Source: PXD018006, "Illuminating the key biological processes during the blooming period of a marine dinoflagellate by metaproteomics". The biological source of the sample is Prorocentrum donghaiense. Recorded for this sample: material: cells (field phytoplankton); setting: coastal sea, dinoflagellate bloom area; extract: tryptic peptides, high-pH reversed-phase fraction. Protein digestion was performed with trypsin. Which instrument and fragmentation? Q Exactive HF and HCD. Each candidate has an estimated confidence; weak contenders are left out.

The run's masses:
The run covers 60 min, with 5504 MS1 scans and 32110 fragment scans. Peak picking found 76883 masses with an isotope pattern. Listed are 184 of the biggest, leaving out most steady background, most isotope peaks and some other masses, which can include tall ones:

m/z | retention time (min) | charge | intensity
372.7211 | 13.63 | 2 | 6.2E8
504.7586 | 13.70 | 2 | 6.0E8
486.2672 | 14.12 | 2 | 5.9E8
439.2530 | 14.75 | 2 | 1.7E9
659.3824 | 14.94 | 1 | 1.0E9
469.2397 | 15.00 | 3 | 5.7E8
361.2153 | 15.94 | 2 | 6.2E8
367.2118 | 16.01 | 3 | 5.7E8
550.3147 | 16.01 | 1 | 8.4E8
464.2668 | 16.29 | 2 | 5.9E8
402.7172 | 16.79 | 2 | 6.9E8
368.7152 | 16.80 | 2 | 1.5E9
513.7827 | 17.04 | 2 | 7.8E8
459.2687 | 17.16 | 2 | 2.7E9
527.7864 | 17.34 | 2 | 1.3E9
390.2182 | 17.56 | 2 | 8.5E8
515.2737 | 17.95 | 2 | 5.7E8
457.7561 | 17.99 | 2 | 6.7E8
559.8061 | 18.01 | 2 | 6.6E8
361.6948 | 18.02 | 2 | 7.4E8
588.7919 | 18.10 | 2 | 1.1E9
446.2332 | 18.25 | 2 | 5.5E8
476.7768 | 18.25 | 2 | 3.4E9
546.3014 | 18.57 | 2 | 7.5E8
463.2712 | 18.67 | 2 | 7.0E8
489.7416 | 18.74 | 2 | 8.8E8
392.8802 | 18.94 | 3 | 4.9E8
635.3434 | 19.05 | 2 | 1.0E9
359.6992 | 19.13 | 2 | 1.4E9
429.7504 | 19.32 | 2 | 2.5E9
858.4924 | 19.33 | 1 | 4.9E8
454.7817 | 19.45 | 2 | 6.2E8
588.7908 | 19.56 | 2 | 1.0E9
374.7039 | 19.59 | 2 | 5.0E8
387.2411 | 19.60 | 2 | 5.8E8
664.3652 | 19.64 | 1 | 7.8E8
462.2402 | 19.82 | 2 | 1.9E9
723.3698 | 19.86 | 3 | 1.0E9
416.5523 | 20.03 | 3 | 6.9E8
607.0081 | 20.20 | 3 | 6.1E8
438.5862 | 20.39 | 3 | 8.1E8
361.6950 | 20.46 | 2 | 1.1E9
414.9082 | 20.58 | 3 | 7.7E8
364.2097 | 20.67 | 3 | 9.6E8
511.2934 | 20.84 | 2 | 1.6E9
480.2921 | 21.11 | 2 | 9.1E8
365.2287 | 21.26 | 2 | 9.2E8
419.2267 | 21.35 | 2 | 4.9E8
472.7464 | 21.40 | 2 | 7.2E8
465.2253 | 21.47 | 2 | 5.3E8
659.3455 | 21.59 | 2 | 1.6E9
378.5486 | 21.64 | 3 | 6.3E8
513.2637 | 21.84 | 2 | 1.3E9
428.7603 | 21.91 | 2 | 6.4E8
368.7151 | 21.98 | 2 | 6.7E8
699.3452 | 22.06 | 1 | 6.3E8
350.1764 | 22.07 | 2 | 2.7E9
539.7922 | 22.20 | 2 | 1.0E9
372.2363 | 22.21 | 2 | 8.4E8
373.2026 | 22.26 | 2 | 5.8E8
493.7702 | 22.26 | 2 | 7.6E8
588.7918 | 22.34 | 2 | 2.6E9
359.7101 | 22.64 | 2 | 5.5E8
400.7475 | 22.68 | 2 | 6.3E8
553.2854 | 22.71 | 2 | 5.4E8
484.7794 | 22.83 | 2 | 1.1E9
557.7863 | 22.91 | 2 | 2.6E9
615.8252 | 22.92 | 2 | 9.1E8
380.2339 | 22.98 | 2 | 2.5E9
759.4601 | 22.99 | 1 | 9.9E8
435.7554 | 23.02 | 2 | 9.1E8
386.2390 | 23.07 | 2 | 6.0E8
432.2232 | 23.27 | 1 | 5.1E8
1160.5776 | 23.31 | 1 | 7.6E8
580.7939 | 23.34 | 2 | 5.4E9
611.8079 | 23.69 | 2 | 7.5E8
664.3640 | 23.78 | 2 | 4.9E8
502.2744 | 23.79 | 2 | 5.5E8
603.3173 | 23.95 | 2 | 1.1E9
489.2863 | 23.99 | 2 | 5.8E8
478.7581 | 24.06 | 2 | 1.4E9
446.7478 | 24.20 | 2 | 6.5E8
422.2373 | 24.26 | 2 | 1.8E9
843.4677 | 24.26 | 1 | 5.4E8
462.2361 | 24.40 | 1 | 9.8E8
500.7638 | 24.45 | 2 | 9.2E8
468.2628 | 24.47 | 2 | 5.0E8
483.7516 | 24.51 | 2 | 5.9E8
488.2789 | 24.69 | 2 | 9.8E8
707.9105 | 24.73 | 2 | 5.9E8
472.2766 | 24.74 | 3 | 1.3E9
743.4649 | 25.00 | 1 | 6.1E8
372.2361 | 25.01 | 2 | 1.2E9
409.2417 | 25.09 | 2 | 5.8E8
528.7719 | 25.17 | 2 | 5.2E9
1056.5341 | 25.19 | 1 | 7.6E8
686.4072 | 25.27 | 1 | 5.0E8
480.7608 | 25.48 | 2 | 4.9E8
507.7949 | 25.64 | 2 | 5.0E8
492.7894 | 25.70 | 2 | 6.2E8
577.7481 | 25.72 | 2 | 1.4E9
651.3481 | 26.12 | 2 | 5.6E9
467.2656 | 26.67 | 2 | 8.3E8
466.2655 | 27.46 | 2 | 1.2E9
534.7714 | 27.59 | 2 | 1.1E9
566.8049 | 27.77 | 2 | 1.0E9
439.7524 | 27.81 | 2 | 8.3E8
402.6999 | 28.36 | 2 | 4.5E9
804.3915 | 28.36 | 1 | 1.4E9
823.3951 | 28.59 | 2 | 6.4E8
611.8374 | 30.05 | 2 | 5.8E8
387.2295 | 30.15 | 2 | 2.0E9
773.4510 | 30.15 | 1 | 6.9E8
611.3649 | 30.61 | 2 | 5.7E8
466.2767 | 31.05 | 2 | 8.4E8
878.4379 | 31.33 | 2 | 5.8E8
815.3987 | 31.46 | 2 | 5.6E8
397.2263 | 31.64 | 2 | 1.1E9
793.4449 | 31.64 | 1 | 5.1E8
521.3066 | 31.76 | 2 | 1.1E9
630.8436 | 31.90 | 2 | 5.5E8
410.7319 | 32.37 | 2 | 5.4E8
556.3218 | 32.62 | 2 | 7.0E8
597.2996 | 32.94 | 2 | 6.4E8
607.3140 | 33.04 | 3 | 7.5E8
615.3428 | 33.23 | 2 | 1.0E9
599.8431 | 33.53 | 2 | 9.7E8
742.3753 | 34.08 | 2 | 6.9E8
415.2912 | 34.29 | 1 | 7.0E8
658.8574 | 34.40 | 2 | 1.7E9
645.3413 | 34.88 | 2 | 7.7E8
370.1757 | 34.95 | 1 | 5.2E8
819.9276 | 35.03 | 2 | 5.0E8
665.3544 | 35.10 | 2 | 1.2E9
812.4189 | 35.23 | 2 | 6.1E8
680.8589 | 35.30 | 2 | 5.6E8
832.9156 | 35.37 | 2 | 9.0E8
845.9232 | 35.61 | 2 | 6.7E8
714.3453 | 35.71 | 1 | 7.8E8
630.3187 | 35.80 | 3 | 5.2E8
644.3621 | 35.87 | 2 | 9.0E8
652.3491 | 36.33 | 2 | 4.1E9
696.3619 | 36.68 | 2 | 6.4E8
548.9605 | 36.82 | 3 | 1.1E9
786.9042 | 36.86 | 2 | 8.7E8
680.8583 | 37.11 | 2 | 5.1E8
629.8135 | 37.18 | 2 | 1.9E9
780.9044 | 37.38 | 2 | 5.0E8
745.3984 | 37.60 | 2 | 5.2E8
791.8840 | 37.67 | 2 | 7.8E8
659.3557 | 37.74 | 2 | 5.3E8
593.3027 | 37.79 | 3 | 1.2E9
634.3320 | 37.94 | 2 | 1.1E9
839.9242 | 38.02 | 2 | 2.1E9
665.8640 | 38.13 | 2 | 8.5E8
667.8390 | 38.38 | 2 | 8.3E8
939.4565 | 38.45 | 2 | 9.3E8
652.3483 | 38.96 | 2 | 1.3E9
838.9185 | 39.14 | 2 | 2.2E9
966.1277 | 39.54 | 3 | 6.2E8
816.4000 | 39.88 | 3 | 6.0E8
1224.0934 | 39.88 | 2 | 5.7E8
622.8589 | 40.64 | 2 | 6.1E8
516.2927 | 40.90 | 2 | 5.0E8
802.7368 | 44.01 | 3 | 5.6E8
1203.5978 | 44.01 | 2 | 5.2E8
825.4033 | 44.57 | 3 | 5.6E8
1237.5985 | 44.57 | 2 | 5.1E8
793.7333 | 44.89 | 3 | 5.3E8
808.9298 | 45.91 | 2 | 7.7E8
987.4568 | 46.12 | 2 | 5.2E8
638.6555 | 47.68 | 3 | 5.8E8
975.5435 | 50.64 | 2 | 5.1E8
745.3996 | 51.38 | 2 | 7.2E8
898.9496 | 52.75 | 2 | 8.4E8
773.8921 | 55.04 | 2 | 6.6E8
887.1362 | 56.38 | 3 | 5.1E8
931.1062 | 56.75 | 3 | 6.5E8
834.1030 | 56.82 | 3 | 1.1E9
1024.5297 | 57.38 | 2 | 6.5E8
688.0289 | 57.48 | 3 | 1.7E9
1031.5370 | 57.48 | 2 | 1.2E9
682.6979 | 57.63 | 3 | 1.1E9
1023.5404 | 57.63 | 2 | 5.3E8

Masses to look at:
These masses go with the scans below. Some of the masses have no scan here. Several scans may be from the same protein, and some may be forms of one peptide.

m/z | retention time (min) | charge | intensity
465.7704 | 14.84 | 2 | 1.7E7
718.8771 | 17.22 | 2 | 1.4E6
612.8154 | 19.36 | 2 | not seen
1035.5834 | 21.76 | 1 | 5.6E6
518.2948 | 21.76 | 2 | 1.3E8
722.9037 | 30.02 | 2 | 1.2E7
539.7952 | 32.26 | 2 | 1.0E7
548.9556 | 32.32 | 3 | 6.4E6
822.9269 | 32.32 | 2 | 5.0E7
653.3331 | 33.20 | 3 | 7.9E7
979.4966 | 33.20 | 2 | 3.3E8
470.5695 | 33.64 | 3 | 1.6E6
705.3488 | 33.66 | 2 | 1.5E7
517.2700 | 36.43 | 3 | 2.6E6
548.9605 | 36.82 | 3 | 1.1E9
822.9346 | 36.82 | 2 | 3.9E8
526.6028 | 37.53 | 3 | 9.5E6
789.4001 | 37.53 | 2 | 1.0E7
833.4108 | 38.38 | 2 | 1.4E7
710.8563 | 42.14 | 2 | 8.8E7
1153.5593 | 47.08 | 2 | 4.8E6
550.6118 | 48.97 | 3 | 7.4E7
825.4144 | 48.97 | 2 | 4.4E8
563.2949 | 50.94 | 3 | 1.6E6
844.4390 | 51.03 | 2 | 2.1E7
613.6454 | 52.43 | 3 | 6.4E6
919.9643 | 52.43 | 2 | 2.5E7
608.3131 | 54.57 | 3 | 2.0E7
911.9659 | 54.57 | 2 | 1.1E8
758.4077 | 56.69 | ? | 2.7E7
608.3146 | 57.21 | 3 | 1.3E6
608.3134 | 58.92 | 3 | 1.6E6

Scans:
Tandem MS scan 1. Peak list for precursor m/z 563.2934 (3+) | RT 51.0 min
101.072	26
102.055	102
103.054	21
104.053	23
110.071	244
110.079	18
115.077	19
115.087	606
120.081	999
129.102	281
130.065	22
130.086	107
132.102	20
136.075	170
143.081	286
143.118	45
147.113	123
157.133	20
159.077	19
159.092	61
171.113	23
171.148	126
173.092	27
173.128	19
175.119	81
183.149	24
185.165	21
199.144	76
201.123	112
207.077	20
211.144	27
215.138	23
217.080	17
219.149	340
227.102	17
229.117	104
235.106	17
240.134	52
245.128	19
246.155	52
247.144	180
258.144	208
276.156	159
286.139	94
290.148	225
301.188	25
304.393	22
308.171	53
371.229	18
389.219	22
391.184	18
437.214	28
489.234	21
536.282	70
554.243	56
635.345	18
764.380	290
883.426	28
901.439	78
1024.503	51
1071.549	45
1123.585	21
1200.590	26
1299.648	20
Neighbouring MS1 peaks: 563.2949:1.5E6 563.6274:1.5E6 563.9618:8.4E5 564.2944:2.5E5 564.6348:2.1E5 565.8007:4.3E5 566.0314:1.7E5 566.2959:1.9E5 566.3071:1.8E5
Assigned peaks: y1 at 147.113 | y2 at 276.156 | y3 at 391.184 | y4 at 554.243 | y6 at 764.380 | y7 at 901.439 | y9 at 1071.549 | y9++ at 536.282 | y10 at 1200.590 | y11 at 1299.648 | b1 at 143.081 | b2 at 290.148 | b3 at 389.219 | y1-H2O at 129.102 | y1-NH3 at 130.086 | y2-H2O at 258.144 | y7-H2O at 883.426 | a1 at 115.087 | int(GL-CO) at 143.118 | int(GL) at 171.113 | int(VV-CO) at 171.148 | int(PI-CO) at 183.149 | int(VV) at 199.144 | int(VE-CO) at 201.123 | int(PI) at 211.144 | int(FV-CO) at 219.149 | int(VE) at 229.117 | int(FV) at 247.144 | int(VEG) at 286.139 | int(GLH) at 308.171 | int(EGLH) at 437.214 | int(PIYD) at 489.234 | E immonium at 102.055 | H immonium at 110.071 | F immonium at 120.081 | Y immonium at 136.075
Candidate peptides:
#1 (carb)-VFVVEGLHPIYDEK (0.85)

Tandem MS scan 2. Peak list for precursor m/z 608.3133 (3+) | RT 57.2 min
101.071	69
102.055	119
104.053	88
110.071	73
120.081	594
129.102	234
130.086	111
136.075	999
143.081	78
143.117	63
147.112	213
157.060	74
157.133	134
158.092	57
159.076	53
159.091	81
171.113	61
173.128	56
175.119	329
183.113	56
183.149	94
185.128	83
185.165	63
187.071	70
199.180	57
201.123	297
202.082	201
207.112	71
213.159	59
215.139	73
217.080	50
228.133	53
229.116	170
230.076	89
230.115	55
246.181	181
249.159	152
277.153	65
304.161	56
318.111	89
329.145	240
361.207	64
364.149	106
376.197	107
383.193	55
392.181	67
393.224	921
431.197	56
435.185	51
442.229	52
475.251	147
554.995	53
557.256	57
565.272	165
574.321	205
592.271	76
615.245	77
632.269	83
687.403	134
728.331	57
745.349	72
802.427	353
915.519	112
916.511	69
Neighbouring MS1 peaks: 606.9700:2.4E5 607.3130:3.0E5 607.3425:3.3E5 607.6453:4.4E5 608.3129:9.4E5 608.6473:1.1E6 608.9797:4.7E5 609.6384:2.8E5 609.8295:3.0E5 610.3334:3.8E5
Assigned peaks: y1 at 147.112 | y2 at 246.181 | y3 at 361.207 | y4 at 475.251 | y5 at 574.321 | y6 at 687.403 | y7 at 802.427 | y8 at 915.519 | b2 at 202.082 | b6 at 632.269 | b7 at 745.349 | y1-H2O at 129.102 | y1-NH3 at 130.086 | b6-NH3 at 615.245 | b7-NH3 at 728.331 | int(DMA) at 318.111 | int(VND) at 329.145 | int(YID) at 392.181 | int(LDMA) at 431.197 | int(DIVN) at 442.229 | M immonium at 104.053 | Y immonium at 136.075
Candidate peptides:
#1 SNLDMALYIDIVNDVK (0.80)
#2 ANLDM(ox)ALYIDIVNDVK (0.20)

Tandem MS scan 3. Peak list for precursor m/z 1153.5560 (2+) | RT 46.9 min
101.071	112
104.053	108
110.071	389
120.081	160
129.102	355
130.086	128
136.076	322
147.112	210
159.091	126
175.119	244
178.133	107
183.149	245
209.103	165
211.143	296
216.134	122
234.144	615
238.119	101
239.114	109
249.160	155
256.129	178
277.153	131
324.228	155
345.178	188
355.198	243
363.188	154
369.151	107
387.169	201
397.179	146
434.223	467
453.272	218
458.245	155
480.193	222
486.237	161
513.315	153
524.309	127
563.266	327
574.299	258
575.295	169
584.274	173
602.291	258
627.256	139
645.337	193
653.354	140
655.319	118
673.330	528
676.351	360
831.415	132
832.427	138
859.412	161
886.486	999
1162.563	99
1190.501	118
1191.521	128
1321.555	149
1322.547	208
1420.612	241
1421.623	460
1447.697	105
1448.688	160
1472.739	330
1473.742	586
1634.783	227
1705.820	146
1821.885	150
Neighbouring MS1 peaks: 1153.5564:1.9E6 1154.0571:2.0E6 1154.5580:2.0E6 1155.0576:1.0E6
Assigned peaks: y1 at 147.112 | y2 at 234.144 | y3 at 363.188 | y4 at 434.223 | y5 at 563.266 | y6 at 676.351 | y8 at 886.486 | y13 at 1447.697 | b2 at 277.153 | b5 at 602.291 | b6 at 673.330 | b7 at 859.412 | b10 at 1190.501 | b11 at 1321.555 | b12 at 1420.612 | y1-H2O at 129.102 | y1-NH3 at 130.086 | y2-H2O at 216.134 | y3-H2O at 345.178 | b6-H2O at 655.319 | a2 at 249.160 | a5 at 574.299 | a6 at 645.337 | a7 at 831.415 | int(PI-CO) at 183.149 | int(HA) at 209.103 | int(PI) at 211.143 | int(TH) at 239.114 | int(PIL) at 324.228 | int(STHA) at 397.179 | int(PILE) at 453.272 | int(PILEA) at 524.309 | int(PILEAE) at 653.354 | M immonium at 104.053 | H immonium at 110.071 | Y immonium at 136.076 | W immonium at 159.091 | b11 iso1 at 1322.547 | y13 iso1 at 1448.688
Candidate peptides:
#1 LYSTHAWTDDMVPILEAESK (0.99)

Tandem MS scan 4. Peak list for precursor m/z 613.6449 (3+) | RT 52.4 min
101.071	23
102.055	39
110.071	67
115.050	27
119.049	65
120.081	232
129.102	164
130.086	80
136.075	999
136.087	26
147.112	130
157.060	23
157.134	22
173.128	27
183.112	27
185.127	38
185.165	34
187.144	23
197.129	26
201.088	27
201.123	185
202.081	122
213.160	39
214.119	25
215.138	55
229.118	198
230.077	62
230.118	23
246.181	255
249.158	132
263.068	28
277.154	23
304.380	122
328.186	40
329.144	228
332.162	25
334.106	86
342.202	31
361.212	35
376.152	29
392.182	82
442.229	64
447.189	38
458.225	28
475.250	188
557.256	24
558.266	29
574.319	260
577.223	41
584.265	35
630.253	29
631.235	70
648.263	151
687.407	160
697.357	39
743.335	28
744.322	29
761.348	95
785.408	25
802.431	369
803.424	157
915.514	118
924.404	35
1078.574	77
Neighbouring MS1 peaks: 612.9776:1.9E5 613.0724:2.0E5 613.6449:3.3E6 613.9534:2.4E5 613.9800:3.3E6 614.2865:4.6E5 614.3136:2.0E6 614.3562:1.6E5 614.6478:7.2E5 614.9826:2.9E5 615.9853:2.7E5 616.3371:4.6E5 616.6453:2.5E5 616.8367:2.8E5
Assigned peaks: y1 at 147.112 | y2 at 246.181 | y3 at 361.212 | y4 at 475.250 | y5 at 574.319 | y6 at 687.407 | y7 at 802.431 | y8 at 915.514 | y9 at 1078.574 | b2 at 202.081 | b5 at 577.223 | b6 at 648.263 | b7 at 761.348 | b8 at 924.404 | y1-H2O at 129.102 | y1-NH3 at 130.086 | y4-NH3 at 458.225 | y7-NH3 at 785.408 | b6-CH4SO at 584.265 | b6-H2O at 630.253 | b6-NH3 at 631.235 | b7-H2O at 743.335 | b7-NH3 at 744.322 | int(AL-CO) at 157.134 | int(AL) at 185.127 | int(IV-CO) at 185.165 | int(LD-CO) at 201.123 | int(IV) at 213.160 | int(VN) at 214.119 | int(LD) at 229.118 | int(ND) at 230.077 | int(LY-CO) at 249.158 | int(DM(ox)) at 263.068 | int(LY) at 277.154 | int(DIV) at 328.186 | int(VND) at 329.144 | int(M(ox)AL) at 332.162 | int(DM(ox)A) at 334.106 | int(IDI) at 342.202 | int(LDM(ox)) at 376.152 | int(YID) at 392.182 | int(DIVN) at 442.229 | int(LDM(ox)A) at 447.189 | Y immonium at 136.075
Candidate peptides:
#1 SNLDM(ox)ALYIDIVNDVK (0.99)

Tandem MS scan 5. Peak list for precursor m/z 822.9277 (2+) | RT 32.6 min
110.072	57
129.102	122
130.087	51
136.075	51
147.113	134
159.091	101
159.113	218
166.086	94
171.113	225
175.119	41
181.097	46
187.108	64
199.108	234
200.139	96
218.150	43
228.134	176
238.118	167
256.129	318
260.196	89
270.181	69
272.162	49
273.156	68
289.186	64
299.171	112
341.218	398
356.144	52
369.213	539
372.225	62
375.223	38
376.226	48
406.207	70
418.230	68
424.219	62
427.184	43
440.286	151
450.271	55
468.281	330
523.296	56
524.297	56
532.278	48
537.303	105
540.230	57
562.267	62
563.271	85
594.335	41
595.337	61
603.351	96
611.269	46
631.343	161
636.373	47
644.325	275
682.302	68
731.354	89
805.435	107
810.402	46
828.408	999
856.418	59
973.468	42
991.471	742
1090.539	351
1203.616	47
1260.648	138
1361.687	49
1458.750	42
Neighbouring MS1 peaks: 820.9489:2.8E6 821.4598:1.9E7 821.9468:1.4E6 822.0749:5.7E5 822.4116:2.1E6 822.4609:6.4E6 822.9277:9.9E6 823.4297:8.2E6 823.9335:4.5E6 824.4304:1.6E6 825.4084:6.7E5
Assigned peaks: y1 at 147.113 | y2 at 218.150 | y3 at 289.186 | y4 at 418.230 | y6 at 644.325 | y7 at 731.354 | y8 at 828.408 | y9 at 991.471 | y10 at 1090.539 | y11 at 1203.616 | y12 at 1260.648 | y13 at 1361.687 | y14 at 1458.750 | b2 at 187.108 | y1-H2O at 129.102 | y1-NH3 at 130.087 | y2-H2O at 200.139 | y3-NH3 at 272.162 | y8-H2O at 810.402 | y9-H2O at 973.468 | b5-H2O at 424.219 | b6-H2O at 537.303 | b7-H2O at 636.373 | a2 at 159.113 | int(GL) at 171.113 | int(PT-H2O) at 181.097 | int(PT) at 199.108 | int(PTG-H2O) at 238.118 | int(PTG) at 256.129 | int(GLV) at 270.181 | int(PEE) at 356.144 | int(PTGL) at 369.213 | int(PEEA) at 427.184 | int(PTGLV) at 468.281 | int(PSPEE) at 540.230 | int(PSPEEA) at 611.269 | int(PTGLVY) at 631.343 | Y immonium at 136.075
Candidate peptides:
#1 SVPTGLVYPSPEEAAK (0.99)

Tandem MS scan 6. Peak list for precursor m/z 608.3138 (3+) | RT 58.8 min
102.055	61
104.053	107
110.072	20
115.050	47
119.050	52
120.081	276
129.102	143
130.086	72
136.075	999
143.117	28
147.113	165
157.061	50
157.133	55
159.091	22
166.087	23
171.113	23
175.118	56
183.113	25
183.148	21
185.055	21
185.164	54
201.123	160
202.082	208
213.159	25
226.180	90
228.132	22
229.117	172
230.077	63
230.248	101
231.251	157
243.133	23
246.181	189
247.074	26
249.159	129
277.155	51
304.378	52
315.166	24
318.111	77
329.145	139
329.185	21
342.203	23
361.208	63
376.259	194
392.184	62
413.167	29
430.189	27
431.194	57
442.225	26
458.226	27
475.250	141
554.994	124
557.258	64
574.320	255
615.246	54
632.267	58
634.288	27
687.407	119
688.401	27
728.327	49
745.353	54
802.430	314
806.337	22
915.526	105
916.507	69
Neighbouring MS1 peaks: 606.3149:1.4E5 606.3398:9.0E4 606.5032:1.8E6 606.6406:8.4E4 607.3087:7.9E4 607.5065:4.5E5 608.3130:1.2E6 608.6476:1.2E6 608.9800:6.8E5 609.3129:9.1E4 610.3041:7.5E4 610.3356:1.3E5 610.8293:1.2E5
Against scan 4, the neutral mass is about 15.99 Da lighter. Shared peaks include scan 4's b2, y1, y2, y3, y4, y5, y6 and y7. Shifted by that mass: that scan's b6 to 632.267, b7 to 745.353.
Assigned peaks: y1 at 147.113 | y2 at 246.181 | y3 at 361.208 | y4 at 475.250 | y5 at 574.320 | y6 at 687.407 | y7 at 802.430 | b2 at 202.082 | b3 at 315.166 | b4 at 430.189 | b6 at 632.267 | b7 at 745.353 | y1-H2O at 129.102 | y1-NH3 at 130.086 | y4-NH3 at 458.226 | b2-NH3 at 185.055 | b4-NH3 at 413.167 | b6-NH3 at 615.246 | b7-NH3 at 728.327 | int(IV-CO) at 185.164 | int(LD-CO) at 201.123 | int(IV) at 213.159 | int(NL) at 228.132 | int(LD) at 229.117 | int(ND) at 230.077 | int(DM) at 247.074 | int(LY-CO) at 249.159 | int(LY) at 277.155 | int(DMA) at 318.111 | int(VND) at 329.145 | int(IDI) at 342.203 | int(YID) at 392.184 | int(LDMA) at 431.194 | M immonium at 104.053 | Y immonium at 136.075
Candidate peptides:
#1 SNLDMALYIDIVNDVK (0.99)

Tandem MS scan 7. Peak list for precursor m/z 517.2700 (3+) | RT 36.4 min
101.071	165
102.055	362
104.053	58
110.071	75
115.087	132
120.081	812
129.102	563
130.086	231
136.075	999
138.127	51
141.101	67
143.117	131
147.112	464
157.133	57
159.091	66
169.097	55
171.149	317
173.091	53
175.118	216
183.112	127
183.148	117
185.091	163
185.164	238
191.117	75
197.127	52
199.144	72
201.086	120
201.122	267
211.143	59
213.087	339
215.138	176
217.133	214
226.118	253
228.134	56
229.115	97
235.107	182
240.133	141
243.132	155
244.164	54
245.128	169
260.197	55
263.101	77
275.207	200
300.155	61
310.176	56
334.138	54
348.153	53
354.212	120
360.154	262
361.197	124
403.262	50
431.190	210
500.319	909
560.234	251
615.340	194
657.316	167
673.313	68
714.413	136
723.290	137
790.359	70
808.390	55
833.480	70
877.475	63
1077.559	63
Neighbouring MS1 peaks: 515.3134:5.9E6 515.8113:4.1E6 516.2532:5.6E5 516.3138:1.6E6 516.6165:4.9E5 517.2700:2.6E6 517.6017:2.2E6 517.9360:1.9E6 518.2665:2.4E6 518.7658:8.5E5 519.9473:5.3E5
Assigned peaks: y1 at 147.112 | y2 at 275.207 | y3 at 403.262 | y4 at 500.319 | y5 at 615.340 | y6 at 714.413 | y7 at 877.475 | y9 at 1077.559 | b2 at 211.143 | b6 at 673.313 | y1-H2O at 129.102 | y1-NH3 at 130.086 | a2 at 183.148 | int(DFA) at 334.138 | int(FAE) at 348.153 | int(PQK) at 354.212 | int(PDF) at 360.154 | int(PDFA) at 431.190 | int(PDFAE) at 560.234 | Q immonium at 101.071 | E immonium at 102.055 | F immonium at 120.081 | Y immonium at 136.075
Candidate peptides:
#1 LPDFAEYVDPQKK (0.99)

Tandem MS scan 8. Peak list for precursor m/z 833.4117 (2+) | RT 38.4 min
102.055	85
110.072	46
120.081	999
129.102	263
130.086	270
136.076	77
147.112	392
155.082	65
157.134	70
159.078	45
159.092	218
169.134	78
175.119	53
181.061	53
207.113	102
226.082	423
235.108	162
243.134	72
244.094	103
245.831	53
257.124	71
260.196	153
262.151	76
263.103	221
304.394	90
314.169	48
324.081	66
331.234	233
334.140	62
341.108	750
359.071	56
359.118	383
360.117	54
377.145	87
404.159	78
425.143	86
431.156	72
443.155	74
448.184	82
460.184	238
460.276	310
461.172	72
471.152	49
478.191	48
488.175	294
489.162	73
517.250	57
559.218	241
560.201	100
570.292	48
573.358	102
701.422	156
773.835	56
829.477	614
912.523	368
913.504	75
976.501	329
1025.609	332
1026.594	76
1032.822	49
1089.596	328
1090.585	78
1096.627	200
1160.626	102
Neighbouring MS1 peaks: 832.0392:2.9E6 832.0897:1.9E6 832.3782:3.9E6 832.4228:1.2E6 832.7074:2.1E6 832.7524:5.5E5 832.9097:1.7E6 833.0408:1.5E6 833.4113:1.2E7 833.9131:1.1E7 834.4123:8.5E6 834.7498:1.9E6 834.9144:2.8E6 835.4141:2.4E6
Assigned peaks: y1 at 147.112 | y2 at 260.196 | y3 at 331.234 | y4 at 460.276 | y5 at 573.358 | y6 at 701.422 | y8 at 829.477 | y9 at 976.501 | y10 at 1089.596 | y11 at 1160.626 | b2 at 244.094 | b3 at 359.118 | y1-H2O at 129.102 | y1-NH3 at 130.086 | b2-H2O at 226.082 | b3-H2O at 341.108 | b4-H2O at 488.175 | b4-NH3 at 489.162 | b5-H2O at 559.218 | b5-NH3 at 560.201 | a1 at 102.055 | int(DF-CO) at 235.108 | int(IE) at 243.134 | int(GAQ) at 257.124 | int(DF) at 263.103 | int(IEA) at 314.169 | int(DFA) at 334.140 | int(NDF) at 377.145 | int(M(ox)GAQ) at 404.159 | int(NDFA) at 448.184 | F immonium at 120.081
Candidate peptides:
#1 ENDFALM(ox)GAQIEALK (0.99)

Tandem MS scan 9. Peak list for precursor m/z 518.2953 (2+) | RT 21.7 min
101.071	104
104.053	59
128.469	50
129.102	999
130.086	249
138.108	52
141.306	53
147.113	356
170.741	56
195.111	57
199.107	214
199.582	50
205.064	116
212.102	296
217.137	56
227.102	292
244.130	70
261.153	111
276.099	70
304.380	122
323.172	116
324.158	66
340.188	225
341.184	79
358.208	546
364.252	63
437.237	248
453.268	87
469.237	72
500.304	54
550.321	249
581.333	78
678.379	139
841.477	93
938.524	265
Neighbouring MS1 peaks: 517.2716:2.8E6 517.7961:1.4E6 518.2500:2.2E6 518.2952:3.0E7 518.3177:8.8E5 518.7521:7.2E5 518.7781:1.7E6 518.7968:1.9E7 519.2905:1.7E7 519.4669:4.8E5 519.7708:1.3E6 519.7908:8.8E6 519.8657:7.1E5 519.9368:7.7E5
Assigned peaks: y1 at 147.113 | y2 at 261.153 | y3 at 358.208 | y7 at 841.477 | y8 at 938.524 | b2 at 195.111 | b3 at 324.158 | b4 at 437.237 | b5 at 550.321 | b6 at 678.379 | y1-H2O at 129.102 | y1-NH3 at 130.086 | y2-NH3 at 244.130 | y3-NH3 at 341.184 | y4-NH3 at 469.237 | int(PE-CO) at 199.107 | int(PN) at 212.102 | int(PE) at 227.102 | int(PEL) at 340.188 | int(PELI) at 453.268 | Q immonium at 101.071
Candidate peptides:
#1 PPELIQPNK (0.99)

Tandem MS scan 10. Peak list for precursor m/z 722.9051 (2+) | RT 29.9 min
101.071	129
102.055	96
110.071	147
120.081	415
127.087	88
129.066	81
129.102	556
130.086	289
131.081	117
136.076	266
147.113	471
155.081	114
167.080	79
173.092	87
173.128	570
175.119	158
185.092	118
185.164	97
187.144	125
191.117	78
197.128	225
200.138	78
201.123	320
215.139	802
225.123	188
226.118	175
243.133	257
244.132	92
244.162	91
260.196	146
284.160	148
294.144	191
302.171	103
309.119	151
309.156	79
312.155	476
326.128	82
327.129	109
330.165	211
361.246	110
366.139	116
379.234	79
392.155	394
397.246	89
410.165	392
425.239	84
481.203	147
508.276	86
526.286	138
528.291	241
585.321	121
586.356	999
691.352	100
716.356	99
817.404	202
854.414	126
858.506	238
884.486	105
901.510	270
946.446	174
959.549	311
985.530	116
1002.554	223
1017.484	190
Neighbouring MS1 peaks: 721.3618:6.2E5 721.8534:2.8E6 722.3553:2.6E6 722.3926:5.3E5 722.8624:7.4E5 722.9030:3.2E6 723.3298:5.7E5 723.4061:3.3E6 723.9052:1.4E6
Assigned peaks: y1 at 147.113 | y2 at 260.196 | y3 at 361.246 | y6 at 586.356 | y7++ at 379.234 | y9 at 901.510 | y10 at 1002.554 | b2 at 243.133 | b3 at 330.165 | y1-H2O at 129.102 | y1-NH3 at 130.086 | y9-NH3 at 884.486 | y10-NH3 at 985.530 | b2-H2O at 225.123 | b3-H2O at 312.155 | b4-H2O at 425.239 | b5-H2O at 526.286 | a1 at 102.055 | a2 at 215.139 | a3 at 302.171 | int(PGA) at 226.118
Candidate peptides:
#1 ELSLTGSK(carb)PGATIK (0.90)

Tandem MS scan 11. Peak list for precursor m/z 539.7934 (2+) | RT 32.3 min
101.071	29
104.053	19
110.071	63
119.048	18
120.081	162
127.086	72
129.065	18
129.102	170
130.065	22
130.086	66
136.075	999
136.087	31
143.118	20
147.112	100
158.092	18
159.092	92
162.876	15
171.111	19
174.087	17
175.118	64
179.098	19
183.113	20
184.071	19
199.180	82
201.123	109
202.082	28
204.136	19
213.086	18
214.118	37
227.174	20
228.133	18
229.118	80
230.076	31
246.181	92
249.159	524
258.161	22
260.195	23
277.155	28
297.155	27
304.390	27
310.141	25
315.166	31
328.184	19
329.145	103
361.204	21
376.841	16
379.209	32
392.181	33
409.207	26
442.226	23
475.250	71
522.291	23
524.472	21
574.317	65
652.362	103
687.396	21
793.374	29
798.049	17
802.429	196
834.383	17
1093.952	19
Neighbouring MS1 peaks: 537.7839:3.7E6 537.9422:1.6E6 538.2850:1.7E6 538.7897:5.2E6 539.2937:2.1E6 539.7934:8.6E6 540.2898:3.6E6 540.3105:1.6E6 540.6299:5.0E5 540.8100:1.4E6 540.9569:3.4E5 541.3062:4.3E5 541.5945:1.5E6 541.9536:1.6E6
Against scan 6, the neutral mass is about 744.35 Da lighter. Shared peaks include that scan's y1, y2, y3, y4, y5, y6 and y7.
Assigned peaks: y1 at 147.112 | y2 at 246.181 | y3 at 361.204 | y4 at 475.250 | y5 at 574.317 | y6 at 687.396 | y7 at 802.429 | b2 at 277.155 | b3 at 392.181 | y1-H2O at 129.102 | y1-NH3 at 130.086 | a2 at 249.159 | int(ID-CO) at 201.123 | int(ND-CO) at 202.082 | int(VN) at 214.118 | int(ID) at 229.118 | int(ND) at 230.076 | int(DIV) at 328.184 | int(VND) at 329.145 | int(DIVN) at 442.226 | Y immonium at 136.075
Candidate peptides:
#1 YIDIVNDVK (0.99)

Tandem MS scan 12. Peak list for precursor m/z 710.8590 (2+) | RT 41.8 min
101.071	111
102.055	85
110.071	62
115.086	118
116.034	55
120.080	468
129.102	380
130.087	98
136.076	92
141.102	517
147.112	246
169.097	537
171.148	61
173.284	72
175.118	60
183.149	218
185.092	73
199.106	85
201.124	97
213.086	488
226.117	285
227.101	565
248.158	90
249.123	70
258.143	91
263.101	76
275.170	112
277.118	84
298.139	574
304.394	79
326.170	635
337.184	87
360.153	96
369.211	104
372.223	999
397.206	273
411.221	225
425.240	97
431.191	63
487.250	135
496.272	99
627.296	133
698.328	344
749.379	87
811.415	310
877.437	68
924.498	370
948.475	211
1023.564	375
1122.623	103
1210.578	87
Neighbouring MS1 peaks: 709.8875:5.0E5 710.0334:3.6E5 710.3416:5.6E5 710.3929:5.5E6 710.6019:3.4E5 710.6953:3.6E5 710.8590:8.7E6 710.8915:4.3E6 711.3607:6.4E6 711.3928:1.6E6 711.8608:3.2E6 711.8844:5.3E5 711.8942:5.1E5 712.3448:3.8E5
Assigned peaks: y1 at 147.112 | y2 at 275.170 | y3 at 372.223 | y4 at 487.250 | y6 at 749.379 | y7 at 877.437 | y8 at 948.475 | y10 at 1210.578 | b3 at 326.170 | y1-H2O at 129.102 | y1-NH3 at 130.087 | y2-NH3 at 258.143 | a2 at 183.149 | int(PDF) at 360.153 | int(PDFA) at 431.191 | Q immonium at 101.071 | F immonium at 120.080 | Y immonium at 136.076
Candidate peptides:
#1 LPDFAQYVDPQK (0.99)

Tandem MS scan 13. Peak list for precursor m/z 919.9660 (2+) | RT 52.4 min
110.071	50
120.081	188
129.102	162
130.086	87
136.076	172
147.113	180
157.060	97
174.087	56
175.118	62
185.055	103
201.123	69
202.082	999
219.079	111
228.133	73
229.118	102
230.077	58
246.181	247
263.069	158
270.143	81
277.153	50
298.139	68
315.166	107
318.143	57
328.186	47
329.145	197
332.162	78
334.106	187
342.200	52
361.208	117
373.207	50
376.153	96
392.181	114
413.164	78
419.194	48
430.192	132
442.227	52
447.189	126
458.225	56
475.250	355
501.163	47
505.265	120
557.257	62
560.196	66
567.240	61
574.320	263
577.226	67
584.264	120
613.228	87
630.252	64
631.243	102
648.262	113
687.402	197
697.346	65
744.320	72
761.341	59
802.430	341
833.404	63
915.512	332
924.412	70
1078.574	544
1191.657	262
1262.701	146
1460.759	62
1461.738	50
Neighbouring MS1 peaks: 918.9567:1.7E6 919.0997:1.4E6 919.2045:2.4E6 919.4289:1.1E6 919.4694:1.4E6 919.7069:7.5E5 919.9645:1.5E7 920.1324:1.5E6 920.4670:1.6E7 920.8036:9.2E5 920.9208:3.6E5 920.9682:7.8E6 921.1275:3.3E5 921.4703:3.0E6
The same neutral mass as scan 4, at another charge and at about the same time. Shared peaks include that scan's y2, y3, y4, y5, y6, y7, y8 and y9.
Assigned peaks: y1 at 147.113 | y2 at 246.181 | y3 at 361.208 | y4 at 475.250 | y5 at 574.320 | y6 at 687.402 | y7 at 802.430 | y8 at 915.512 | y9 at 1078.574 | y10 at 1191.657 | y11 at 1262.701 | b2 at 202.082 | b3 at 315.166 | b4 at 430.192 | b5 at 577.226 | b6 at 648.262 | b7 at 761.341 | b8 at 924.412 | y1-H2O at 129.102 | y1-NH3 at 130.086 | y4-NH3 at 458.225 | y13-CH4SO at 1460.759 | b2-NH3 at 185.055 | b3-NH3 at 298.139 | b4-NH3 at 413.164 | b5-NH3 at 560.196 | b6-CH4SO at 584.264 | b6-H2O at 630.252 | b6-NH3 at 631.243 | b7-CH4SO at 697.346 | b7-NH3 at 744.320 | a2 at 174.087 | int(LD-CO) at 201.123 | int(M(ox)A) at 219.079 | int(NL) at 228.133 | int(LD) at 229.118 | int(ND) at 230.077 | int(DM(ox)) at 263.069 | int(LY) at 277.153 | int(DIV) at 328.186 | int(VND) at 329.145 | int(M(ox)AL) at 332.162 | int(DM(ox)A) at 334.106 | int(IDI) at 342.200 | int(LDM(ox)) at 376.153 | int(YID) at 392.181 | int(DIVN) at 442.227 | int(LDM(ox)A) at 447.189 | int(LYID) at 505.265 | Y immonium at 136.076
Candidate peptides:
#1 SNLDM(ox)ALYIDIVNDVK (0.99)

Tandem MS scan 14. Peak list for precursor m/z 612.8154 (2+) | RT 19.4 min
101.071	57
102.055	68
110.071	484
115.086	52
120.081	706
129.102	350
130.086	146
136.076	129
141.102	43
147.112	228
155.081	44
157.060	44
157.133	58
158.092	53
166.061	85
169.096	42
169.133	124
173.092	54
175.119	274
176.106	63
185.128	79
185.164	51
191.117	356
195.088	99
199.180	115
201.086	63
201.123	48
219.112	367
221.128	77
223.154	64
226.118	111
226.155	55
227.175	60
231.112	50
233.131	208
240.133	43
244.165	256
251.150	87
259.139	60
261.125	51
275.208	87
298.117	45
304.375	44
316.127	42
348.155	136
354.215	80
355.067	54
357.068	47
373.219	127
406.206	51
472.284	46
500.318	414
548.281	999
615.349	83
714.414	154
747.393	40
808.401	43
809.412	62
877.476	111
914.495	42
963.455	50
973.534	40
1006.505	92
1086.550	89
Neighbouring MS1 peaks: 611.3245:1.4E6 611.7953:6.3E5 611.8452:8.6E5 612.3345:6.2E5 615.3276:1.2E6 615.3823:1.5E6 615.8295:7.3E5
Compared with scan 7, this peptide measures about 325.17 Da lighter. The peaks in common include scan 7's y1, y2, y4, y5, y6 and y7.
Assigned peaks: y1 at 147.112 | y2 at 275.208 | y4 at 500.318 | y5 at 615.349 | y6 at 714.414 | y7 at 877.476 | b2 at 219.112 | b3 at 348.155 | y1-H2O at 129.102 | y1-NH3 at 130.086 | a2 at 191.117 | int(PQK) at 354.215 | Q immonium at 101.071 | E immonium at 102.055 | F immonium at 120.081 | Y immonium at 136.076
Candidate peptides:
#1 FAEYVDPQKK (0.99)

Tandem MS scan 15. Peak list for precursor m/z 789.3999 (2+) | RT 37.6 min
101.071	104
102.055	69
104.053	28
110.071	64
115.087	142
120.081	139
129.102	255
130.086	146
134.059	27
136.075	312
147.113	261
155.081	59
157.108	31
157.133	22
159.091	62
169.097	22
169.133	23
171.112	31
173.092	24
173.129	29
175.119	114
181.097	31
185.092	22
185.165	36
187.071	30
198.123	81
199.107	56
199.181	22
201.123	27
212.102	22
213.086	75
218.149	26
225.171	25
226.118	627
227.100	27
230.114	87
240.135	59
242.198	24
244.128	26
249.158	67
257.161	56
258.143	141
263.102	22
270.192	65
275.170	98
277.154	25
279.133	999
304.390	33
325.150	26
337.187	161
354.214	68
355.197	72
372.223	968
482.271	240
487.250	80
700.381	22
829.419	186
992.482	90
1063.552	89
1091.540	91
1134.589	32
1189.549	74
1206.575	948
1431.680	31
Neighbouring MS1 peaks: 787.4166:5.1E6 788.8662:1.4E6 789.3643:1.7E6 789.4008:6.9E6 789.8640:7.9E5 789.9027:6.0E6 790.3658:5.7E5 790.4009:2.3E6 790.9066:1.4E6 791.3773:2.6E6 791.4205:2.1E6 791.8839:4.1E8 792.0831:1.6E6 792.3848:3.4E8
Assigned peaks: y1 at 147.113 | y2 at 275.170 | y3 at 372.223 | y4 at 487.250 | b2 at 270.192 | b4 at 482.271 | b6 at 700.381 | b7 at 829.419 | b8 at 992.482 | b9 at 1091.540 | b10 at 1206.575 | b12 at 1431.680 | y1-H2O at 129.102 | y1-NH3 at 130.086 | y2-H2O at 257.161 | y2-NH3 at 258.143 | y3-H2O at 354.214 | y3-NH3 at 355.197 | b10-NH3 at 1189.549 | a2 at 242.198 | a9 at 1063.552 | int(PD-CO) at 185.092 | int(PQ-CO) at 198.123 | int(PD) at 213.086 | int(PQ) at 226.118 | int(DF) at 263.102 | Q immonium at 101.071 | E immonium at 102.055 | F immonium at 120.081 | Y immonium at 136.075
Candidate peptides:
#1 RLPDFAEYVDPQK (0.99)

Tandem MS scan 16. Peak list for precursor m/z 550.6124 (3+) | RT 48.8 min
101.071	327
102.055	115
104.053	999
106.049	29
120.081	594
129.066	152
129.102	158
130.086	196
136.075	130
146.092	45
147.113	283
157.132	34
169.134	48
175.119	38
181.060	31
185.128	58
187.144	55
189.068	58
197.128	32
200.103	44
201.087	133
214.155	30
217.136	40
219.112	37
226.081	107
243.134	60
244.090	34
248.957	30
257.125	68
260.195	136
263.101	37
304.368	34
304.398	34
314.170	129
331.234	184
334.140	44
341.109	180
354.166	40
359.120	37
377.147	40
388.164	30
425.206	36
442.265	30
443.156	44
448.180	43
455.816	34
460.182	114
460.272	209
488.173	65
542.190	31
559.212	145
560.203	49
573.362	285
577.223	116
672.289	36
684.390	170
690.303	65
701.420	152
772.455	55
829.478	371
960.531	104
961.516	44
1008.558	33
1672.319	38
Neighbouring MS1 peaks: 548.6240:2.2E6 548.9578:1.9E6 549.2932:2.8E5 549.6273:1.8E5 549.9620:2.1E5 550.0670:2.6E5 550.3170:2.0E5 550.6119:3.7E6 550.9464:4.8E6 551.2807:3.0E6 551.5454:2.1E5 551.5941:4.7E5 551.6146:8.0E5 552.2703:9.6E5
Relative to scan 8, this peptide measures about 15.99 Da lighter. Shared peaks include that scan's b3, y1, y2, y3, y4, y5, y6 and y8.
Assigned peaks: y1 at 147.113 | y2 at 260.195 | y3 at 331.234 | y4 at 460.272 | y5 at 573.362 | y6 at 701.420 | y7 at 772.455 | y8 at 829.478 | y9 at 960.531 | b2 at 244.090 | b3 at 359.120 | b5 at 577.223 | b6 at 690.303 | y1-H2O at 129.102 | y1-NH3 at 130.086 | y4-H2O at 442.265 | y6-NH3 at 684.390 | b2-H2O at 226.081 | b3-H2O at 341.109 | b4-H2O at 488.173 | b5-H2O at 559.212 | b5-NH3 at 560.203 | b6-H2O at 672.289 | a1 at 102.055 | int(GA) at 129.066 | int(AL-CO) at 157.132 | int(AL) at 185.128 | int(MG) at 189.068 | int(AQ) at 200.103 | int(EA) at 201.087 | int(FA) at 219.112 | int(IE) at 243.134 | int(GAQ) at 257.125 | int(DF) at 263.101 | int(IEA) at 314.170 | int(DFA) at 334.140 | int(NDF) at 377.147 | int(MGAQ) at 388.164 | int(NDFA) at 448.180 | Q immonium at 101.071 | M immonium at 104.053 | F immonium at 120.081
Candidate peptides:
#1 ENDFALMGAQIEALK (0.99)

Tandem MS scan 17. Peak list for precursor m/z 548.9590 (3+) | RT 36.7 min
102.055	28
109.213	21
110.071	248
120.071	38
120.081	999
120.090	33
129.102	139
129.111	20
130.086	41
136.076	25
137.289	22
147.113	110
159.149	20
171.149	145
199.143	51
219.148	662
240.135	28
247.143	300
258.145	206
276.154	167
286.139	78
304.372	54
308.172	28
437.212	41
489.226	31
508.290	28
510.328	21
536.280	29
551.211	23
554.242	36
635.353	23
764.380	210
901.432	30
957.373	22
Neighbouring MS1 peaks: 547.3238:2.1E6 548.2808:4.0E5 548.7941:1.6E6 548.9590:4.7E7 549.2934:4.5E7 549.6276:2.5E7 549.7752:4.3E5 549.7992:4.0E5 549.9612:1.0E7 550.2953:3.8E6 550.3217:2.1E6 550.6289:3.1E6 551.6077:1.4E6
Compared with scan 1, this peptide measures about 43.00 Da lighter. Shared peaks include that scan's y1, y2, y4, y6, y7 and y9++. Moved by the same mass: that scan's b2 to 247.143.
Assigned peaks: y1 at 147.113 | y2 at 276.154 | y4 at 554.242 | y6 at 764.380 | y7 at 901.432 | y9++ at 536.280 | b2 at 247.143 | y1-H2O at 129.102 | y1-NH3 at 130.086 | y2-H2O at 258.145 | a2 at 219.148 | int(VV-CO) at 171.149 | int(VV) at 199.143 | int(VEG) at 286.139 | int(GLH) at 308.172 | int(EGLH) at 437.212 | E immonium at 102.055 | H immonium at 110.071 | F immonium at 120.081 | Y immonium at 136.076
Candidate peptides:
#1 VFVVEGLHPIYDEK (0.99)

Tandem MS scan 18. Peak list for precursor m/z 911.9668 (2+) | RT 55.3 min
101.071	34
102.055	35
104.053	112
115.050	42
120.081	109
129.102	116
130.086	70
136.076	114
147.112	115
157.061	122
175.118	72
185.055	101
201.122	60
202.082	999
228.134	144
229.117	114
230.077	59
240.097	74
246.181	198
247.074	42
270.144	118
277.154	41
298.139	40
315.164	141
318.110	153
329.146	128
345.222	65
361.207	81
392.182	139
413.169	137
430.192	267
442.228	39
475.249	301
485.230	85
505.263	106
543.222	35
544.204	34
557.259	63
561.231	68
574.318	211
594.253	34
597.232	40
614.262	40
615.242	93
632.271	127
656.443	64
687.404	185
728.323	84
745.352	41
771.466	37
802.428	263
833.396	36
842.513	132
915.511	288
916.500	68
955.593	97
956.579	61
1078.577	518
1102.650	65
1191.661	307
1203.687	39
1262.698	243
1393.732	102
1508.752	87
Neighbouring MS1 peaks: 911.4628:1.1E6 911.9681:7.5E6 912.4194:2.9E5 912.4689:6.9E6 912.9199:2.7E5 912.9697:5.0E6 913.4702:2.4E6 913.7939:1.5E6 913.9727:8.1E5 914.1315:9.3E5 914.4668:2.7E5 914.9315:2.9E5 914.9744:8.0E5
Same neutral mass as scan 6, at another charge, but 3 min earlier. The peaks in common include scan 6's b7, y1, y2, y3, y4, y5, y6 and y7.
Assigned peaks: y1 at 147.112 | y2 at 246.181 | y3 at 361.207 | y4 at 475.249 | y5 at 574.318 | y6 at 687.404 | y7 at 802.428 | y8 at 915.511 | y9 at 1078.577 | y10 at 1191.661 | y11 at 1262.698 | y12 at 1393.732 | y13 at 1508.752 | b2 at 202.082 | b3 at 315.164 | b4 at 430.192 | b5 at 561.231 | b6 at 632.271 | b7 at 745.352 | y1-H2O at 129.102 | y1-NH3 at 130.086 | b2-NH3 at 185.055 | b3-NH3 at 298.139 | b4-NH3 at 413.169 | b5-H2O at 543.222 | b5-NH3 at 544.204 | b6-H2O at 614.262 | b6-NH3 at 615.242 | b7-NH3 at 728.323 | int(LD-CO) at 201.122 | int(NL) at 228.134 | int(LD) at 229.117 | int(ND) at 230.077 | int(DM) at 247.074 | int(LY) at 277.154 | int(DMA) at 318.110 | int(VND) at 329.146 | int(YID) at 392.182 | int(DIVN) at 442.228 | int(LYID) at 505.263 | M immonium at 104.053 | Y immonium at 136.076
Candidate peptides:
#1 SNLDMALYIDIVNDVK (0.99)

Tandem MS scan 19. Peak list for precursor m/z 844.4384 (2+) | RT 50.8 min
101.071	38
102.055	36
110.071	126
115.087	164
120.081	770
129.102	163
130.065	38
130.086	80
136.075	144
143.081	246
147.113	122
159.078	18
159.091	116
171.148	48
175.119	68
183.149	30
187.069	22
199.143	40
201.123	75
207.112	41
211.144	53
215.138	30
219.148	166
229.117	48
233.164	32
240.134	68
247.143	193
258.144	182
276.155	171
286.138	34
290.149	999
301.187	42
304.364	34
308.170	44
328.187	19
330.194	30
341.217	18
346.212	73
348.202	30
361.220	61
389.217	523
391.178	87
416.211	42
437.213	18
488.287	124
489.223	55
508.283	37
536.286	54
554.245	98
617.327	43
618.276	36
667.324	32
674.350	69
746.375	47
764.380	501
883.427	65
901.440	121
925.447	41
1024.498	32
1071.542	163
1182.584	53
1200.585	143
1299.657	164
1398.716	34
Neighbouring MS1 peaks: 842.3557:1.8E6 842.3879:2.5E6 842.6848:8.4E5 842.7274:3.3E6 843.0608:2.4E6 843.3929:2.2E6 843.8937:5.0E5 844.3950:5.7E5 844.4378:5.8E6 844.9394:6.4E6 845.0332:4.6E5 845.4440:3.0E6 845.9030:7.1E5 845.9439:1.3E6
The same neutral mass as scan 1, in a different charge state and at about the same time. Shared peaks include scan 1's y2, y3, y4, y6, y7, y9, y10 and y11.
Assigned peaks: y1 at 147.113 | y2 at 276.155 | y3 at 391.178 | y4 at 554.245 | y5 at 667.324 | y6 at 764.380 | y7 at 901.440 | y9 at 1071.542 | y10 at 1200.585 | y11 at 1299.657 | y12 at 1398.716 | b1 at 143.081 | b2 at 290.149 | b3 at 389.217 | b4 at 488.287 | b5 at 617.327 | b6 at 674.350 | y1-H2O at 129.102 | y1-NH3 at 130.086 | y2-H2O at 258.144 | y6-H2O at 746.375 | y7-H2O at 883.427 | y10-H2O at 1182.584 | a1 at 115.087 | a3 at 361.220 | int(EG-CO) at 159.078 | int(VV-CO) at 171.148 | int(PI-CO) at 183.149 | int(EG) at 187.069 | int(VV) at 199.143 | int(VE-CO) at 201.123 | int(PI) at 211.144 | int(FV-CO) at 219.148 | int(VE) at 229.117 | int(FV) at 247.143 | int(VEG) at 286.138 | int(GLH) at 308.170 | int(VVE) at 328.187 | int(FVV) at 346.212 | int(LHP) at 348.202 | int(EGLH) at 437.213 | int(PIYDE) at 618.276 | E immonium at 102.055 | H immonium at 110.071 | F immonium at 120.081 | Y immonium at 136.075
Candidate peptides:
#1 (carb)-VFVVEGLHPIYDEK (0.90)

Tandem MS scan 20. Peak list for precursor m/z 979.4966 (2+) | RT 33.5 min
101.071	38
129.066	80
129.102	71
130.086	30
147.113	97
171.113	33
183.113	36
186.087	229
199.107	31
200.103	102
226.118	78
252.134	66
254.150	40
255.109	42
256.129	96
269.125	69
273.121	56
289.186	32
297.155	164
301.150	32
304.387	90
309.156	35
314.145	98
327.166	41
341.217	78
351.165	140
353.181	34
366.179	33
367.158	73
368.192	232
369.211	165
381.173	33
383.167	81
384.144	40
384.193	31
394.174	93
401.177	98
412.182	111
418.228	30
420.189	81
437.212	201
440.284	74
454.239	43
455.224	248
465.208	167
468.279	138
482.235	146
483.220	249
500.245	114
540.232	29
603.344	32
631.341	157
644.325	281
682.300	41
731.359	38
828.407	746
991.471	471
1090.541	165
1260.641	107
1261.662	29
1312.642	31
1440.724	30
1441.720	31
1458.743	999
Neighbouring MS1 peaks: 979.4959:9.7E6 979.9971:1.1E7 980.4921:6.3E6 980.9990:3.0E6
Against scan 5, the neutral mass is about 313.14 Da heavier. Shared peaks include that scan's y4, y6, y7, y8, y9, y10, y12 and y14. Shifted by that mass: that scan's b2 to 500.245 (b6 here).
Assigned peaks: y1 at 147.113 | y3 at 289.186 | y4 at 418.228 | y6 at 644.325 | y7 at 731.359 | y8 at 828.407 | y9 at 991.471 | y10 at 1090.541 | y12 at 1260.641 | y14 at 1458.743 | b2 at 129.066 | b3 at 200.103 | b4 at 314.145 | b5 at 401.177 | b6 at 500.245 | y1-H2O at 129.102 | y1-NH3 at 130.086 | y14-H2O at 1440.724 | y14-NH3 at 1441.720 | b5-H2O at 383.167 | b6-H2O at 482.235 | b6-NH3 at 483.220 | a2 at 101.071 | int(GL) at 171.113 | int(AN) at 186.087 | int(PT) at 199.107 | int(ANS-H2O) at 255.109 | int(PTG) at 256.129 | int(ANS) at 273.121 | int(NSV) at 301.150 | int(PTGL) at 369.211 | int(PTGLV) at 468.279 | int(PSPEE) at 540.232 | int(PTGLVY) at 631.341
Candidate peptides:
#1 GAANSVPTGLVYPSPEEAAK (0.99)

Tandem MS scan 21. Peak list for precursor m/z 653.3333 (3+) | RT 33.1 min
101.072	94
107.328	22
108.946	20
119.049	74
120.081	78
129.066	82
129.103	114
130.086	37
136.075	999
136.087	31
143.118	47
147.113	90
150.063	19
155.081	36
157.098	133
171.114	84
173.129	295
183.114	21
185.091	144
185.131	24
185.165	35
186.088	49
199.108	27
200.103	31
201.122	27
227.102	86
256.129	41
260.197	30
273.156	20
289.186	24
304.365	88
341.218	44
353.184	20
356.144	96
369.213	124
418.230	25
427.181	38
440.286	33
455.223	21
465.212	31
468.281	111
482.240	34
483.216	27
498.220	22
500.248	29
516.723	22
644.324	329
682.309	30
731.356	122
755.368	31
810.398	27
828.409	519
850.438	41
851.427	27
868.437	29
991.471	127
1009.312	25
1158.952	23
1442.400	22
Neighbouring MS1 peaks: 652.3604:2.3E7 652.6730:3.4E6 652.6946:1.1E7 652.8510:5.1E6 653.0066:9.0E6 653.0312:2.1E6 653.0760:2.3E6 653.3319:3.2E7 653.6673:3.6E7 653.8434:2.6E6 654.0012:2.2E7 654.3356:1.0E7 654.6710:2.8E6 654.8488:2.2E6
The same neutral mass as scan 20, at another charge and at about the same time. The peaks in common include that scan's b6, y1, y3, y4, y6, y7, y8 and y9.
Assigned peaks: y1 at 147.113 | y3 at 289.186 | y4 at 418.230 | y6 at 644.324 | y7 at 731.356 | y8 at 828.409 | y9 at 991.471 | b2 at 129.066 | b3 at 200.103 | b6 at 500.248 | b9 at 755.368 | y1-H2O at 129.103 | y1-NH3 at 130.086 | y2-NH3 at 201.122 | y8-H2O at 810.398 | b6-H2O at 482.240 | b6-NH3 at 483.216 | b10-H2O at 850.438 | b10-NH3 at 851.427 | a2 at 101.072 | int(GL-CO) at 143.118 | int(PS-CO) at 157.098 | int(GL) at 171.114 | int(PS) at 185.091 | int(AN) at 186.088 | int(PT) at 199.108 | int(PE) at 227.102 | int(PTG) at 256.129 | int(PEE) at 356.144 | int(PTGL) at 369.213 | int(PEEA) at 427.181 | int(PTGLV) at 468.281 | int(PEEAA) at 498.220 | Y immonium at 136.075
Candidate peptides:
#1 GAANSVPTGLVYPSPEEAAK (0.99)

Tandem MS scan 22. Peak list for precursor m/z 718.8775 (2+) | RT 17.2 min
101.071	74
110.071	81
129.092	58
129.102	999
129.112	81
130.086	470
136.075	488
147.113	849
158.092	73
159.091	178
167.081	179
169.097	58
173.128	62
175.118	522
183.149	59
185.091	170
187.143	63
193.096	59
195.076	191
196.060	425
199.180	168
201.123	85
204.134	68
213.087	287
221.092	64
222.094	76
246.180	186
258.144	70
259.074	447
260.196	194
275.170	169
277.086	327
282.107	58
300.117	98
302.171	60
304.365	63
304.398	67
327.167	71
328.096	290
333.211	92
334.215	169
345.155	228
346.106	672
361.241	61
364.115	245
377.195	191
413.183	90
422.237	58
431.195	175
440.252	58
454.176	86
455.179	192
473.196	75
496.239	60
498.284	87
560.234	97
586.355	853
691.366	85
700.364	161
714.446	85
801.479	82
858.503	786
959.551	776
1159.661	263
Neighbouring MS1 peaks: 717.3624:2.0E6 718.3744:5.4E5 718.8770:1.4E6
Assigned peaks: y1 at 147.113 | y2 at 260.196 | y3 at 361.241 | y6 at 586.355 | y7 at 714.446 | y8 at 801.479 | y9 at 858.503 | y10 at 959.551 | y12 at 1159.661 | b2 at 277.086 | b3 at 364.115 | y1-H2O at 129.102 | y1-NH3 at 130.086 | b2-CH4SO at 213.087 | b2-H2O at 259.074 | b3-CH4SO at 300.117 | b3-H2O at 346.106 | b5-H2O at 560.234 | int(SL-CO) at 173.128 | int(SL) at 201.123 | int(SLT) at 302.171 | int(PGAT) at 327.167 | int(PGATI) at 440.252
Candidate peptides:
#1 EM(ox)SLTGSKPGATIK with an M+1 precursor (0.99)

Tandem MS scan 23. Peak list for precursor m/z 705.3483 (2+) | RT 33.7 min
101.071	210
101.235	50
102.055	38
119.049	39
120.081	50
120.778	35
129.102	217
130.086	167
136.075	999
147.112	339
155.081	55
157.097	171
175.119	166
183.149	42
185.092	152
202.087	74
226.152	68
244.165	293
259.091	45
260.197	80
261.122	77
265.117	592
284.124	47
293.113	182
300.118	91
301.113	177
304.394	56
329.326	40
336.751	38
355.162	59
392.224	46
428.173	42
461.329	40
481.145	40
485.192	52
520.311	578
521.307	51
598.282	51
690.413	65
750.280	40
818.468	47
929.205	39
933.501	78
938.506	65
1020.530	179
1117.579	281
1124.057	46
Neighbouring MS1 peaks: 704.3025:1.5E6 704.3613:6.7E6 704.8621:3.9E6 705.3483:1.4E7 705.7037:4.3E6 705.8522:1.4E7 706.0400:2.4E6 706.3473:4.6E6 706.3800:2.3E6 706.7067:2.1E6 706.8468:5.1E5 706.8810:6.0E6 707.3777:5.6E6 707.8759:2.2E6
Assigned peaks: y1 at 147.112 | y2 at 260.197 | y4 at 520.311 | y6 at 690.413 | y7 at 818.468 | y8 at 933.501 | y9 at 1020.530 | y10 at 1117.579 | b2 at 293.113 | y1-H2O at 129.102 | y1-NH3 at 130.086 | a2 at 265.117 | int(PS-CO) at 157.097 | int(PS) at 185.092 | int(PY) at 261.122 | int(PSD) at 300.118 | int(DQG) at 301.113 | int(PSDQ) at 428.173 | int(PSDQGL) at 598.282 | Q immonium at 101.071 | E immonium at 102.055 | Y immonium at 136.075
Candidate peptides:
#1 YEPSDQGLPYLK (0.99)

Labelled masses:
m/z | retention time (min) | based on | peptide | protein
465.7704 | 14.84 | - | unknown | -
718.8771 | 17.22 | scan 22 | EM(ox)SLTGSKPGATIK with an M+1 precursor | Phosphoribulokinase (A0ABN9VHB7)
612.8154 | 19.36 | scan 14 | FAEYVDPQKK | Phosphoribulokinase (A0ABN9VHB7)
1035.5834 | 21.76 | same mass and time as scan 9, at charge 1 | PPELIQPNK | Phosphoribulokinase (A0ABN9VHB7)
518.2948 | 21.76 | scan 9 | PPELIQPNK | Phosphoribulokinase (A0ABN9VHB7)
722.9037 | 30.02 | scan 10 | ELSLTGSK(carb)PGATIK | a variant or close relative of Phosphoribulokinase (A0ABN9VHB7)
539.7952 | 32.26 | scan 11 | YIDIVNDVK | Phosphoribulokinase (A0ABN9VHB7)
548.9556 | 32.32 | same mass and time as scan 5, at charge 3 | SVPTGLVYPSPEEAAK | Phosphoribulokinase (A0ABN9VHB7)
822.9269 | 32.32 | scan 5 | SVPTGLVYPSPEEAAK | Phosphoribulokinase (A0ABN9VHB7)
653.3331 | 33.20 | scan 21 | GAANSVPTGLVYPSPEEAAK | Phosphoribulokinase (A0ABN9VHB7)
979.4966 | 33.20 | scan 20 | GAANSVPTGLVYPSPEEAAK | Phosphoribulokinase (A0ABN9VHB7)
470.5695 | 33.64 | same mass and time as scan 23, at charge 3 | YEPSDQGLPYLK | Phosphoribulokinase (A0ABN9VHB7)
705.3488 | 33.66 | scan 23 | YEPSDQGLPYLK | Phosphoribulokinase (A0ABN9VHB7)
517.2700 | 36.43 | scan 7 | LPDFAEYVDPQKK | Phosphoribulokinase (A0ABN9VHB7)
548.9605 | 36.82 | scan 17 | VFVVEGLHPIYDEK | Phosphoribulokinase (A0ABN9VHB7)
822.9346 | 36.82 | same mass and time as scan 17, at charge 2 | VFVVEGLHPIYDEK | Phosphoribulokinase (A0ABN9VHB7)
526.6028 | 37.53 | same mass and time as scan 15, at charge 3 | RLPDFAEYVDPQK | Phosphoribulokinase (A0ABN9VHB7)
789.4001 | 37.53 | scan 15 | RLPDFAEYVDPQK | Phosphoribulokinase (A0ABN9VHB7)
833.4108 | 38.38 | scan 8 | ENDFALM(ox)GAQIEALK | Phosphoribulokinase (A0ABN9VHB7)
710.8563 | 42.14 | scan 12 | LPDFAQYVDPQK | a variant or close relative of Phosphoribulokinase (A0ABN9VHB7)
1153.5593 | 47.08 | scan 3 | LYSTHAWTDDMVPILEAESK | Phosphoribulokinase (A0ABN9VHB7)
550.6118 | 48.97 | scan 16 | ENDFALMGAQIEALK | Phosphoribulokinase (A0ABN9VHB7)
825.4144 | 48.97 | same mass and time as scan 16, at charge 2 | ENDFALMGAQIEALK | Phosphoribulokinase (A0ABN9VHB7)
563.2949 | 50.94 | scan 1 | (carb)-VFVVEGLHPIYDEK | Phosphoribulokinase (A0ABN9VHB7)
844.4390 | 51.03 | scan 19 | (carb)-VFVVEGLHPIYDEK | Phosphoribulokinase (A0ABN9VHB7)
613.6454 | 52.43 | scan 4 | SNLDM(ox)ALYIDIVNDVK | Phosphoribulokinase (A0ABN9VHB7)
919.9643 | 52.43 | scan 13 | SNLDM(ox)ALYIDIVNDVK | Phosphoribulokinase (A0ABN9VHB7)
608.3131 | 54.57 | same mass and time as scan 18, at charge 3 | SNLDMALYIDIVNDVK | Phosphoribulokinase (A0ABN9VHB7)
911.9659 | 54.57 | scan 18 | SNLDMALYIDIVNDVK | Phosphoribulokinase (A0ABN9VHB7)
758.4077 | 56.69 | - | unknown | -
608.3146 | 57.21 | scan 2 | SNLDMALYIDIVNDVK (uncertain) | Phosphoribulokinase (A0ABN9VHB7), if the peptide is right
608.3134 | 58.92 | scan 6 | SNLDMALYIDIVNDVK | Phosphoribulokinase (A0ABN9VHB7)

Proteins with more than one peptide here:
- Scans 1, 3, 4, 5, 6, 7, 8, 9, 10, 11, 12, 13, 14, 15, 16, 17, 18, 19, 20, 21, 22 and 23: 15 peptides of Phosphoribulokinase (PCOR1329_LOCUS57374, A0ABN9VHB7, Prorocentrum cordatum) or of its close relatives. Scan 2 may belong here too.